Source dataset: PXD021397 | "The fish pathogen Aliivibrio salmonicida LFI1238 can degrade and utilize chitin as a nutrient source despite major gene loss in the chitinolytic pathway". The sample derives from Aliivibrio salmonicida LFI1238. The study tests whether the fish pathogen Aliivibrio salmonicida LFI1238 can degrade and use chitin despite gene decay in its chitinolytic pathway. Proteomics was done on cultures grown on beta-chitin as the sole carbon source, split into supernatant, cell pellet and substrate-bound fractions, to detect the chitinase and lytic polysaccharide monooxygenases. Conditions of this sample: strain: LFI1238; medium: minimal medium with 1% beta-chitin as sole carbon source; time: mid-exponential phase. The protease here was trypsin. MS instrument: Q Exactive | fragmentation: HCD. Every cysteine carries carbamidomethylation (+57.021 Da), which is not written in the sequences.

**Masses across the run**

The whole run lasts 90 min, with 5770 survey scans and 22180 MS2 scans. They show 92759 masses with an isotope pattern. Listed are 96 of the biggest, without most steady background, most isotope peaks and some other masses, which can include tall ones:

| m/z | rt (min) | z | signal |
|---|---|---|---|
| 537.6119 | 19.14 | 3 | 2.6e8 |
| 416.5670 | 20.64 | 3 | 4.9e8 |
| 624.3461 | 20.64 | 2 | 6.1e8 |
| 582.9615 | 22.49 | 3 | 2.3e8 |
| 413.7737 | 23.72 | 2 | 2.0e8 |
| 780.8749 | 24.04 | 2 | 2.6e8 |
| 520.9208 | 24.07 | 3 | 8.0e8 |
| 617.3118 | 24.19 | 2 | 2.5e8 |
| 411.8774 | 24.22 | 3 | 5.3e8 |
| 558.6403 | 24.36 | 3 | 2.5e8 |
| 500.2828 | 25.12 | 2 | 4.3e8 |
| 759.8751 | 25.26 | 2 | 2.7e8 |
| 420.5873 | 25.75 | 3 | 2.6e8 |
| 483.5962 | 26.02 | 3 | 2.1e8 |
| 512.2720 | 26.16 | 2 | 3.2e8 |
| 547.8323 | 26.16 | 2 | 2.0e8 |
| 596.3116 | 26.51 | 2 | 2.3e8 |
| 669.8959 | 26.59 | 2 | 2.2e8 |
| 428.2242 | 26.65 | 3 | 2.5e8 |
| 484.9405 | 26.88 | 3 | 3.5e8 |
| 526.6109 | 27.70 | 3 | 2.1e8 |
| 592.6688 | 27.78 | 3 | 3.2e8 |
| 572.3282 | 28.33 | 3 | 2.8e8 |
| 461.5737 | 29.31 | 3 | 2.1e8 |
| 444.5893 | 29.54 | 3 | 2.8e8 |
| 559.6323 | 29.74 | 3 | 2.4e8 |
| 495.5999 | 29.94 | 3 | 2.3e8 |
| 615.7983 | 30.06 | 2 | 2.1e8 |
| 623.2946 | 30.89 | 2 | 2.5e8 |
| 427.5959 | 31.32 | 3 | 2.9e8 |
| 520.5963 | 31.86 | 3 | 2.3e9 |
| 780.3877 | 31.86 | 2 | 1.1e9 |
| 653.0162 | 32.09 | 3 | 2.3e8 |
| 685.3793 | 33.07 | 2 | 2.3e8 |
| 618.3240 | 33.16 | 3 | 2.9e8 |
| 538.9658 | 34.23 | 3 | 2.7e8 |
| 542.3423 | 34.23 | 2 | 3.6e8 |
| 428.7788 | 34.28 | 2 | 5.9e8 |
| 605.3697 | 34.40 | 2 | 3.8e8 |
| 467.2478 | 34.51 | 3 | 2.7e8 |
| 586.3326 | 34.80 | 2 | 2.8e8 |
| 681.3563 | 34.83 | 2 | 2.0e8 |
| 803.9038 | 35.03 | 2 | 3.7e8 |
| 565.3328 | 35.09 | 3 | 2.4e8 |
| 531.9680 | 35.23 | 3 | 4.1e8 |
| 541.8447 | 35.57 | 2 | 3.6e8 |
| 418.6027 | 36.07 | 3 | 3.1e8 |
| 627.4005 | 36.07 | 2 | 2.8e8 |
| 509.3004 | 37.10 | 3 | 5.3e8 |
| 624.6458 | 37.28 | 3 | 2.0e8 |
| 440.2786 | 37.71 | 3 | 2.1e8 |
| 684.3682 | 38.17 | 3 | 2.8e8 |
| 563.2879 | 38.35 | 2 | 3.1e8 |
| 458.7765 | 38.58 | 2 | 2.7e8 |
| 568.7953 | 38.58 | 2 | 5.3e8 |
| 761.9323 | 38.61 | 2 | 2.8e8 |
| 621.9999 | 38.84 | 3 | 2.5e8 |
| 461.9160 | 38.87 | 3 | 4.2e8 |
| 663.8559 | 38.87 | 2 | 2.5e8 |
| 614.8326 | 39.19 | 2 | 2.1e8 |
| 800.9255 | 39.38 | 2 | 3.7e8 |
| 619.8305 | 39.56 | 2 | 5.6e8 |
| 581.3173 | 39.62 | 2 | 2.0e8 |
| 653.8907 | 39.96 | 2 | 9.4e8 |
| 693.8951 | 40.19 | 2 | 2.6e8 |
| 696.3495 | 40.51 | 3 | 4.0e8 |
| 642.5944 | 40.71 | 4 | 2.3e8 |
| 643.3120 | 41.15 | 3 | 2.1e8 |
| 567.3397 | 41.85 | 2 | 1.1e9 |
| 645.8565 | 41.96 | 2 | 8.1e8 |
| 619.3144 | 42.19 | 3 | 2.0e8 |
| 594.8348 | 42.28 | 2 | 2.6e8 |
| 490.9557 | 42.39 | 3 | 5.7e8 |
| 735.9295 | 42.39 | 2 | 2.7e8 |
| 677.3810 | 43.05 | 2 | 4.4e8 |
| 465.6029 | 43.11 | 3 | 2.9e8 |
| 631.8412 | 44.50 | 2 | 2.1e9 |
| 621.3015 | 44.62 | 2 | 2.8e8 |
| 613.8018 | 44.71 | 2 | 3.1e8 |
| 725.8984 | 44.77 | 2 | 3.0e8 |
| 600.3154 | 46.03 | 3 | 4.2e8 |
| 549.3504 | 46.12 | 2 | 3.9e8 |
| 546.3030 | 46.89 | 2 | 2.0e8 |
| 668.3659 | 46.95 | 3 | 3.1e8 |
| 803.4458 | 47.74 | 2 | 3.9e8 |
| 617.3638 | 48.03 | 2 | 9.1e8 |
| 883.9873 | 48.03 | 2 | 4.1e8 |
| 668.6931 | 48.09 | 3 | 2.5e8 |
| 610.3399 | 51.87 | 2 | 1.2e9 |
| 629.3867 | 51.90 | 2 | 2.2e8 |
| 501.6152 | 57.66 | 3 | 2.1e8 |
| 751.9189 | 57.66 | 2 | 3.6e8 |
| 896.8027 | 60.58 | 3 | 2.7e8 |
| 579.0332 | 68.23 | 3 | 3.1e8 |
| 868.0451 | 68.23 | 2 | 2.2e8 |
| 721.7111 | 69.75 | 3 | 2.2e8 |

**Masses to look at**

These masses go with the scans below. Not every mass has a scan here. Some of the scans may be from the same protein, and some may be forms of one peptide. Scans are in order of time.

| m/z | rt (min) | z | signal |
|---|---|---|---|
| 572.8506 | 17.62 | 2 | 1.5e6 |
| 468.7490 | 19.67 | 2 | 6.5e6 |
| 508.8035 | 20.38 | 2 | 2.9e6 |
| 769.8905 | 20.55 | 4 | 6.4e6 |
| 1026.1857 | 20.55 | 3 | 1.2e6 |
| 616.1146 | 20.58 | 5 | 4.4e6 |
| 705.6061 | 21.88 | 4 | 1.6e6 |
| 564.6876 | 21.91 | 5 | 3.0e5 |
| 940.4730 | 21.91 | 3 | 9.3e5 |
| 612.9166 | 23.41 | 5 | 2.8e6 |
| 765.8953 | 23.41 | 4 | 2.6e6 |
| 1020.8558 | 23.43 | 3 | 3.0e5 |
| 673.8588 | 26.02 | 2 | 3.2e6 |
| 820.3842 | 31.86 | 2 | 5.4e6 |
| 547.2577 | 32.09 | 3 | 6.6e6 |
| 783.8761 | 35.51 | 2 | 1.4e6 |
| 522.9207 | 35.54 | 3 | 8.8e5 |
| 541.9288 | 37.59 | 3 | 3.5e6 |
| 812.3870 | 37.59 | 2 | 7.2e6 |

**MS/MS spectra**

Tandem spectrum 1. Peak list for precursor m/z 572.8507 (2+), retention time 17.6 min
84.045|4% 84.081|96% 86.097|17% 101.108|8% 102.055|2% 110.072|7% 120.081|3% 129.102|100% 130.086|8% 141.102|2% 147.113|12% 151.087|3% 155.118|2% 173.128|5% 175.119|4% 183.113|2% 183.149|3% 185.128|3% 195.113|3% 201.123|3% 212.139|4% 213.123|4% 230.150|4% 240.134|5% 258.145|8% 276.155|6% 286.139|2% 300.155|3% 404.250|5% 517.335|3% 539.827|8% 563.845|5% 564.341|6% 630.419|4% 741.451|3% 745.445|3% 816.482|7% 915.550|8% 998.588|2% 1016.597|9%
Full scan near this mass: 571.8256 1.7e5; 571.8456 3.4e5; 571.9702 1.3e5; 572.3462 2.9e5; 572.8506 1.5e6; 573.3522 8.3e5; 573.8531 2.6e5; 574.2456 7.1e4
Fragment assignments:
ion	m/z
y1-18	129.102
immonium K-17	84.081
immonium L/I	86.097
y1	147.113
y9	1016.597
b5^2+	258.145
a1	101.108
y1-17	130.086
y8	915.550
y7	816.482
p-17^2+	564.341
y2	276.155
p-18^2+	563.845
y3	404.250
immonium E-18	84.045
b2	230.150
y5	630.419
b2-18	212.139
b2-17	213.123
y6	745.445
y4	517.335
b7	741.451
int(ADI)	300.155
int(VAD)	286.139
immonium E	102.055
b9	998.588
Proposed peptides: {"KTVADILKEK": "99%"}
Protein: Elongation factor Ts (tsf, B6EK56)

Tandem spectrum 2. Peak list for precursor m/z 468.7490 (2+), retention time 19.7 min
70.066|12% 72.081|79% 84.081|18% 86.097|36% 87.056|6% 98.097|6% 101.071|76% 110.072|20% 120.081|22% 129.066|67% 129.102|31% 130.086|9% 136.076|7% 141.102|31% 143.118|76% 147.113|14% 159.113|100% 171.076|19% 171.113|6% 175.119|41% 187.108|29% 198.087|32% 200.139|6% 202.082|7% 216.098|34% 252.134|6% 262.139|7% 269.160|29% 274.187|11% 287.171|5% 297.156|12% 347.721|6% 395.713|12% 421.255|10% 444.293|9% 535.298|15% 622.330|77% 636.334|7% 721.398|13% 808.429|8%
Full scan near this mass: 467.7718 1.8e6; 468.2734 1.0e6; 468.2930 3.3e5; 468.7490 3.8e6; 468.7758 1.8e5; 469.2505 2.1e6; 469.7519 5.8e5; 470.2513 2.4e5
Fragment assignments:
ion	m/z
int(SV-28)	159.113
immonium V	72.081
y5	622.330
a2	101.071
b2	129.066
y1	175.119
b3	216.098
b3-18	198.087
int(SV)	187.108
immonium F	120.081
y4	535.298
y6	721.398
y7-18^2+	395.713
b4-18	297.156
y2	274.187
y3	421.255
y7	808.429
int(SN)	202.082
immonium N	87.056
Proposed peptides: {"GASVSNFVR": "99%"}
Protein: Elongation factor Ts (tsf, B6EK56)

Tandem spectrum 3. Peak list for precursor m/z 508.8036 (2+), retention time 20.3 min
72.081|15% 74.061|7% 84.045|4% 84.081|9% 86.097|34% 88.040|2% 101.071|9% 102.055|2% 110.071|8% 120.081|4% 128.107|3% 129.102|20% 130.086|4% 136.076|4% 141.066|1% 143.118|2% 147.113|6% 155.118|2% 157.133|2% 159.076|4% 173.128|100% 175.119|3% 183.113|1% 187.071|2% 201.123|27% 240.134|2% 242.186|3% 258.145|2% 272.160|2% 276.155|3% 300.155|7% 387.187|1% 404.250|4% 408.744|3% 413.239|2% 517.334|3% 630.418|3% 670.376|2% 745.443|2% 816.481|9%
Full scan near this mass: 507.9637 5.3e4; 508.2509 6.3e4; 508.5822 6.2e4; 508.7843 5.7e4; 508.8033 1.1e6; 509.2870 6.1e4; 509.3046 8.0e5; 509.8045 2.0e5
Relative to scan 1, the neutral mass is about 128.09 Da lighter. Recurring here: that scan's y1, y2, y3, y4, y5, y6 and y7.
Fragment assignments:
ion	m/z
a2	173.128
immonium L/I	86.097
b2	201.123
y1-18	129.102
immonium V	72.081
immonium K-17	84.081
y7	816.481
int(ADI)	300.155
a1	74.061
y1	147.113
immonium E-18	84.045
y1-17	130.086
y3	404.250
int(AD-28)	159.076
y5	630.418
int(LK)	242.186
y4	517.334
y2	276.155
y7^2+	408.744
immonium E	102.055
y6	745.443
b3	272.160
int(ADIL)	413.239
y2-18	258.145
int(AD)	187.071
immonium D	88.040
b4	387.187
b2-18	183.113
Proposed peptides: {"TVADILKEK": "99%"}
Protein: Elongation factor Ts (tsf, B6EK56)

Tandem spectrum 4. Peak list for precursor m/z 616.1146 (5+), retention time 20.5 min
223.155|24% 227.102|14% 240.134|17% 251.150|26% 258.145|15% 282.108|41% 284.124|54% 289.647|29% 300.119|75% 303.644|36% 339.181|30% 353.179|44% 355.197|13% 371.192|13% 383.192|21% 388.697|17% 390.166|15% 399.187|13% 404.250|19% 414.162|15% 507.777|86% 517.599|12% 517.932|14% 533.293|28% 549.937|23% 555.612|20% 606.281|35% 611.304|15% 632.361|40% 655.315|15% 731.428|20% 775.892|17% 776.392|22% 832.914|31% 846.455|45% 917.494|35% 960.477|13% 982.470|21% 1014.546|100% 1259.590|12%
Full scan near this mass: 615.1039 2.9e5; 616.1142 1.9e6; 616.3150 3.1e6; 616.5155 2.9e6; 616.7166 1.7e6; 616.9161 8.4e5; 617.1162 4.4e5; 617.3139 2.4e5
Fragment assignments:
ion	m/z
y9	1014.546
y9^2+	507.777
int(PSD)	300.119
int(PAD)	284.124
y7	846.455
b6^2+	353.179
int(PSD-18)	282.108
y5	632.361
b5^2+	303.644
b5	606.281
y8	917.494
b15^2+	832.914
y4	533.293
b2	251.150
a2	223.155
b7	776.392
b18^2+	982.470
int(DVPA)	383.192
y6	731.428
b15^3+	555.612
y3	404.250
b7^2+	388.697
b14^2+	775.892
int(NPSD)	414.162
int(PEY)	390.166
b18^3+	655.315
int(PADVVE)	611.304
y2-18	258.145
int(PE)	227.102
b14^3+ isotope	517.932
int(KPE)	355.197
int(PSDV)	399.187
b14^3+	517.599
Proposed peptides: {"HIAM(+15.99)HVAASKPEYVNPSDVPADVVEKEK": "99%"}
Protein: Elongation factor Ts (tsf, B6EK56)

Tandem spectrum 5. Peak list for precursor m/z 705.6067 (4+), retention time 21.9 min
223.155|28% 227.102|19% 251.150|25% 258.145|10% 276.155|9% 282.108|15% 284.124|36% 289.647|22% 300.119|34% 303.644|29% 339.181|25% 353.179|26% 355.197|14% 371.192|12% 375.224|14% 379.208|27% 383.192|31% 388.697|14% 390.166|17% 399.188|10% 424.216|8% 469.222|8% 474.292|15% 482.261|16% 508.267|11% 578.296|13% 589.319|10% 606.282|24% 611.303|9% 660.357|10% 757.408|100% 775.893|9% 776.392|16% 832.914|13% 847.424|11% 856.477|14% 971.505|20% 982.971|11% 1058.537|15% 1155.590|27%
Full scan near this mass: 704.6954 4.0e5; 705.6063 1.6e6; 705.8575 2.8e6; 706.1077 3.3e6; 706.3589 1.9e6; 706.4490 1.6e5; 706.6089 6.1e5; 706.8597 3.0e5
Compared with scan 4, the neutral mass is about 257.14 Da lighter. The peaks in common include scan 4's b2, b5, b5^2+, b6^2+, b7, b7^2+, b14^2+ and b15^2+. Shifted by that mass: scan 4's y4 to 276.155 (y2 here), y5 to 375.224 (y3 here), y6 to 474.292 (y4 here), y7 to 589.319 (y5 here), y8 to 660.357 (y6 here).
Fragment assignments:
ion	m/z
y7	757.408
int(PAD)	284.124
int(PSD)	300.119
int(DVPA)	383.192
b5^2+	303.644
a2	223.155
y7^2+	379.208
y11	1155.590
b6^2+	353.179
b2	251.150
b5	606.282
y9	971.505
int(PE)	227.102
int(PEY)	390.166
int(PADVV)	482.261
b7	776.392
y10	1058.537
int(PSD-18)	282.108
y4	474.292
int(KPE)	355.197
y8	856.477
y3	375.224
b7^2+	388.697
b15^2+	832.914
y11^2+	578.296
b8	847.424
y2-18	258.145
int(PSDV)	399.188
y5	589.319
y6	660.357
int(PADVVE)	611.303
y2	276.155
b14^2+	775.893
b8^2+	424.216
b4	469.222
Proposed peptides: {"HIAM(+15.99)HVAASKPEYVNPSDVPADVVEK": "99%"}
Protein: Elongation factor Ts (tsf, B6EK56)

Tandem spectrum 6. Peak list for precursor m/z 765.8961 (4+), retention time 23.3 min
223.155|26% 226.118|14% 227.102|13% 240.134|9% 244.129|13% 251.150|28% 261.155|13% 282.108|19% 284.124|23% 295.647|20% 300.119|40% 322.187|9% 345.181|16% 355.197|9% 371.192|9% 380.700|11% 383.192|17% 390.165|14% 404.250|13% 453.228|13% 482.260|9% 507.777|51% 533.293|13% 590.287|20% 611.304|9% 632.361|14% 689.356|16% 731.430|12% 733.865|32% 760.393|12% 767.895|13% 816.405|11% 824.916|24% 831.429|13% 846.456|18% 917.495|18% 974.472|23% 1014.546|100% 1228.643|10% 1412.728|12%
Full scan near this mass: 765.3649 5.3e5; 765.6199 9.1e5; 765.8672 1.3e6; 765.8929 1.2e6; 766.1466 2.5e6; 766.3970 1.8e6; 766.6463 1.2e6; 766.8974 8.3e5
Relative to scan 4, the neutral mass is about 15.98 Da lighter. Recurring here: scan 4's y3, y4, y5, y6, y7, y8, y9 and y9^2+. Shifted by that mass, divided by the ion's charge: scan 4's b5 to 590.287, b5^2+ to 295.647, b6^2+ to 345.181, b7 to 760.393, b7^2+ to 380.700.
Fragment assignments:
ion	m/z
y9	1014.546
y9^2+	507.777
int(PSD)	300.119
b2	251.150
a2	223.155
b15^2+	824.916
b18^2+	974.472
int(PAD)	284.124
b5^2+	295.647
b5	590.287
int(PSD-18)	282.108
y8	917.495
y7	846.456
int(DVPA)	383.192
b6	689.356
b6^2+	345.181
y5	632.361
int(PEY)	390.165
y4	533.293
b8	831.429
b4	453.228
int(PE)	227.102
b14^2+	767.895
y3	404.250
b7	760.393
y13	1412.728
y6	731.430
b7^2+	380.700
b15-17^2+	816.405
y11	1228.643
int(PADVV)	482.260
int(PADVVE)	611.304
b3	322.187
int(KPE)	355.197
Proposed peptides: {"HIAMHVAASKPEYVNPSDVPADVVEKEK": "99%"}
Protein: Elongation factor Ts (tsf, B6EK56)

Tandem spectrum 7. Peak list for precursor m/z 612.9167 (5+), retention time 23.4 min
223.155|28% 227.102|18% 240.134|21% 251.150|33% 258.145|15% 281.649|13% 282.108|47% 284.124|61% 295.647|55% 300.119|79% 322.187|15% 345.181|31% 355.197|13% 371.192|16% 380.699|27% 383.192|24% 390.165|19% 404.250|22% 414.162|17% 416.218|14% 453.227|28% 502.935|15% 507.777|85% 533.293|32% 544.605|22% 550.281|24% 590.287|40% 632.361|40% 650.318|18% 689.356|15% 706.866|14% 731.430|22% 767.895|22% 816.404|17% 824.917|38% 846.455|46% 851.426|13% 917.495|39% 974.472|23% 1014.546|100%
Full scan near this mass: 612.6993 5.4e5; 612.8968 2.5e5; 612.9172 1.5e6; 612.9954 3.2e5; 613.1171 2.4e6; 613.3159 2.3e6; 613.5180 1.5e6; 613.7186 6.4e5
Same neutral mass as scan 6, at another charge and at about the same time. Recurring here: scan 6's y3, y4, y5, y6, y7, y8, y9 and y9^2+.
Fragment assignments:
ion	m/z
y9	1014.546
y9^2+	507.777
int(PSD)	300.119
int(PAD)	284.124
b5^2+	295.647
int(PSD-18)	282.108
y7	846.455
b5	590.287
y5	632.361
y8	917.495
b15^2+	824.917
b2	251.150
y4	533.293
b6^2+	345.181
b4	453.227
a2	223.155
b7^2+	380.699
int(DVPA)	383.192
b15^3+	550.281
b18^2+	974.472
b14^2+	767.895
y6	731.430
y3	404.250
int(PEY)	390.165
int(PE)	227.102
b15-17^2+	816.404
int(NPSD)	414.162
y2-18	258.145
b6	689.356
b3	322.187
b8^2+	416.218
y13^2+	706.866
int(KPE)	355.197
Proposed peptides: {"HIAMHVAASKPEYVNPSDVPADVVEKEK": "99%"}
Protein: Elongation factor Ts (tsf, B6EK56)

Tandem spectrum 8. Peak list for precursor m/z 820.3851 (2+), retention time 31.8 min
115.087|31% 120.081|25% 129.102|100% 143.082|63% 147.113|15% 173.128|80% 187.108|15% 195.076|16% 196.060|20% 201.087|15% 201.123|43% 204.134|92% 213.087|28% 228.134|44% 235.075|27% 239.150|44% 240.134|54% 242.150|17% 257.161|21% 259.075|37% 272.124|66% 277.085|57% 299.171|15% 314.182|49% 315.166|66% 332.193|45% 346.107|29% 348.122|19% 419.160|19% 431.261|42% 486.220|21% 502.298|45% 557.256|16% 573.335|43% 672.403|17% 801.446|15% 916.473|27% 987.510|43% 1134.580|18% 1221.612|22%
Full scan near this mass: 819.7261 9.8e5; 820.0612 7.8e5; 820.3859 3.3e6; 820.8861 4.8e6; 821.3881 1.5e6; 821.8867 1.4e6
Fragment assignments:
ion	m/z
y2	204.134
y3-17	315.166
b3	272.124
b2	143.082
int(EM(+15.99))	277.085
y3-18	314.182
y5	502.298
y3	332.193
int(VQ)	228.134
y10	987.510
y6	573.335
y4	431.261
int(EM(+15.99)-18)	259.075
a2	115.087
int(M(+15.99)S)	235.075
y9	916.473
immonium F	120.081
y12	1221.612
int(QK)	257.161
int(AEM(+15.99))	348.122
b4	419.160
y11	1134.580
int(VAA)	242.150
y7	672.403
int(AE)	201.087
y8	801.446
int(AVQ)	299.171
y2-17	187.108
Proposed peptides: {"AAEM(+15.99)SFADEVAAVQKG": "99%"}
Protein: Elongation factor Ts (tsf, B6EK56)

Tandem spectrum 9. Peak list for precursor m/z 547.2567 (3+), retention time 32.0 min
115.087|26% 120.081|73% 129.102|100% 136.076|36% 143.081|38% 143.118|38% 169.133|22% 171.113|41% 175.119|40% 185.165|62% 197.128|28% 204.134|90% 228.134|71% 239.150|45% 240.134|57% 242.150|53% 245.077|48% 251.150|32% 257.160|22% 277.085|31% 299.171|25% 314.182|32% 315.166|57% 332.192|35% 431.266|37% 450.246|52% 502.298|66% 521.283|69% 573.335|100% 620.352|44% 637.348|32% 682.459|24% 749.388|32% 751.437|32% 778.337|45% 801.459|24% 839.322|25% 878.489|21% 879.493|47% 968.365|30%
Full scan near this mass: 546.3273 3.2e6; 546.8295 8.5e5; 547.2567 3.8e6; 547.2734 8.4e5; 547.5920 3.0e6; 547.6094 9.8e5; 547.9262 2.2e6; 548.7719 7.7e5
Same neutral mass as scan 8, in a different charge state and at about the same time. Recurring here: scan 8's b2, y2, y3, y5 and y6.
Fragment assignments:
ion	m/z
y6	573.335
y2	204.134
immonium F	120.081
y5	502.298
y3-17	315.166
int(VAA)	242.150
b2	143.081
y3	332.192
y3-18	314.182
b9	968.365
a2	115.087
b8	839.322
int(AVQ)	299.171
Proposed peptides: {"AAEM(+15.99)SFADEVAAVQKG": "90%"}
Protein: Elongation factor Ts (tsf, B6EK56)

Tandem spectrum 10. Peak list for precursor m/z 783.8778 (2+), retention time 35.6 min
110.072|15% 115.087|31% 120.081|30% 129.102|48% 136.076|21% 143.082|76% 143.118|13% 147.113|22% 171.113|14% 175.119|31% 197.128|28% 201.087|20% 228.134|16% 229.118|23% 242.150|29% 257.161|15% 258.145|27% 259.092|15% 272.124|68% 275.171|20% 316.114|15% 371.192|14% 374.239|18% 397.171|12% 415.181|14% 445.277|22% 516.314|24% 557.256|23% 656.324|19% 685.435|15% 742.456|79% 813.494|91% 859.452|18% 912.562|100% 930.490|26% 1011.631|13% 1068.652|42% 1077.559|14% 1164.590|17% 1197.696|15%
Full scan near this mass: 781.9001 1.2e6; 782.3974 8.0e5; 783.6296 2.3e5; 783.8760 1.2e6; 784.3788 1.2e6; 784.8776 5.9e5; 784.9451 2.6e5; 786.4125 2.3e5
Fragment assignments:
ion	m/z
b2	143.082
b3	272.124
y1-18	129.102
a2	115.087
immonium F	120.081
int(VAA)	242.150
y2-17	258.145
y9	930.490
y5	516.314
y1	147.113
y4	445.277
y2	275.171
y3	374.239
y8	859.452
y11	1164.590
y2-18	257.161
int(ADE)	316.114
y10	1077.559
int(ADEV)	415.181
int(EVAA)	371.192
Proposed peptides: {"AAEMSFADEVAAVQK": "99%"}
Protein: Elongation factor Ts (tsf, B6EK56)

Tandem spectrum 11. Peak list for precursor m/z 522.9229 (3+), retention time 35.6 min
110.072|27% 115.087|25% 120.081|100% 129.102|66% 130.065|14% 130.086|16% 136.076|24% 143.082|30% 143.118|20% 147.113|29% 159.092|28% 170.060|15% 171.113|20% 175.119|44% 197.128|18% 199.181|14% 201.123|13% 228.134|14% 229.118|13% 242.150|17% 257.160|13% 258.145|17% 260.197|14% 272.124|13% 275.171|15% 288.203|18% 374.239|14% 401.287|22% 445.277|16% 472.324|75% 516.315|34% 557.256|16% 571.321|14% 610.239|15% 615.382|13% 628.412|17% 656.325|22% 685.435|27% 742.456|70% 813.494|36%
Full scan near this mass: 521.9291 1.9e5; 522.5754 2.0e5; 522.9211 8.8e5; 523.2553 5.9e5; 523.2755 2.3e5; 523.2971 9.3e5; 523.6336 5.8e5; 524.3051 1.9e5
Same neutral mass as scan 10, at another charge and at about the same time. Recurring here: scan 10's b2, b3, y1, y2, y3, y4 and y5.
Fragment assignments:
ion	m/z
immonium F	120.081
y1-18	129.102
y5	516.315
b2	143.082
y1	147.113
a2	115.087
int(VAA)	242.150
y2-17	258.145
y1-17	130.086
y4	445.277
y2	275.171
y3	374.239
y6	615.382
y2-18	257.160
b3	272.124
Proposed peptides: {"AAEMSFADEVAAVQK": "99%"}
Protein: Elongation factor Ts (tsf, B6EK56)

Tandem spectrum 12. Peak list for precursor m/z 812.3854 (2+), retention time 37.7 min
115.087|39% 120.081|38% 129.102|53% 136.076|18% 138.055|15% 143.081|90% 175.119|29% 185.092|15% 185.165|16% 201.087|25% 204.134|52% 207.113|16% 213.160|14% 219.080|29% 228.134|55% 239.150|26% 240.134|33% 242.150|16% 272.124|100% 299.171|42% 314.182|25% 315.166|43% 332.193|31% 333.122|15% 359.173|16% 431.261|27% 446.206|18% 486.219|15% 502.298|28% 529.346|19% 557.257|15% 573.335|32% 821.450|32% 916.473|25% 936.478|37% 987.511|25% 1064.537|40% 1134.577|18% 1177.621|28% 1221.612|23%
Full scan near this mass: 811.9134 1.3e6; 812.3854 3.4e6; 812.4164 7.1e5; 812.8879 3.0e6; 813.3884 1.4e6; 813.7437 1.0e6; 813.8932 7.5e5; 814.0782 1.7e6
Relative to scan 9, the neutral mass is about 15.99 Da lighter. Recurring here: scan 9's b2, y2, y3, y5 and y6.
Fragment assignments:
ion	m/z
b3	272.124
b2	143.081
int(VQ)	228.134
y2	204.134
y3-17	315.166
int(AVQ)	299.171
a2	115.087
immonium F	120.081
y6	573.335
y3	332.193
int(MS)	219.080
y5	502.298
y4	431.261
y10	987.511
y9	916.473
int(AE)	201.087
y3-18	314.182
y12	1221.612
y11	1134.577
int(VAA)	242.150
Proposed peptides: {"AAEMSFADEVAAVQKG": "99%"}
Protein: Elongation factor Ts (tsf, B6EK56)

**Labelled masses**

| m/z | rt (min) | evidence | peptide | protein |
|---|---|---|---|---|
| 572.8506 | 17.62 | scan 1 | KTVADILKEK | tsf |
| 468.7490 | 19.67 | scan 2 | GASVSNFVR | tsf |
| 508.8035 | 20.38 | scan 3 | TVADILKEK | tsf |
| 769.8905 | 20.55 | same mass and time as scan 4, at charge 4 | HIAM(+15.99)HVAASKPEYVNPSDVPADVVEKEK | tsf |
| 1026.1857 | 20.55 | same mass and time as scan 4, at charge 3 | HIAM(+15.99)HVAASKPEYVNPSDVPADVVEKEK | tsf |
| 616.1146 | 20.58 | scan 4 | HIAM(+15.99)HVAASKPEYVNPSDVPADVVEKEK | tsf |
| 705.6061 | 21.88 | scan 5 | HIAM(+15.99)HVAASKPEYVNPSDVPADVVEK | tsf |
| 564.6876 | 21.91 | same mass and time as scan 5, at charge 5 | HIAM(+15.99)HVAASKPEYVNPSDVPADVVEK | tsf |
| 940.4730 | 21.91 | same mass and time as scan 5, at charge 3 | HIAM(+15.99)HVAASKPEYVNPSDVPADVVEK | tsf |
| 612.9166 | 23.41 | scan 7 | HIAMHVAASKPEYVNPSDVPADVVEKEK | tsf |
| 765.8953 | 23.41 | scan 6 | HIAMHVAASKPEYVNPSDVPADVVEKEK | tsf |
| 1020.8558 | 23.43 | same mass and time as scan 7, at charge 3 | HIAMHVAASKPEYVNPSDVPADVVEKEK | tsf |
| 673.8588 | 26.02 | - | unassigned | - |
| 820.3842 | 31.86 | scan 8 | AAEM(+15.99)SFADEVAAVQKG | tsf |
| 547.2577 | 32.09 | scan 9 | AAEM(+15.99)SFADEVAAVQKG | tsf |
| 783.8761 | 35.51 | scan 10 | AAEMSFADEVAAVQK | tsf |
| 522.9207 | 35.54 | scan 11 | AAEMSFADEVAAVQK | tsf |
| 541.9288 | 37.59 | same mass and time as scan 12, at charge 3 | AAEMSFADEVAAVQKG | tsf |
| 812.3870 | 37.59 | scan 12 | AAEMSFADEVAAVQKG | tsf |

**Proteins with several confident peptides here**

- Scans 1, 2, 3, 4, 5, 6, 7, 8, 9, 10, 11 and 12: 7 peptides of Elongation factor Ts (tsf, B6EK56). These scans cover residues 167-194, 239-257 and 267-282 of its 282 residues.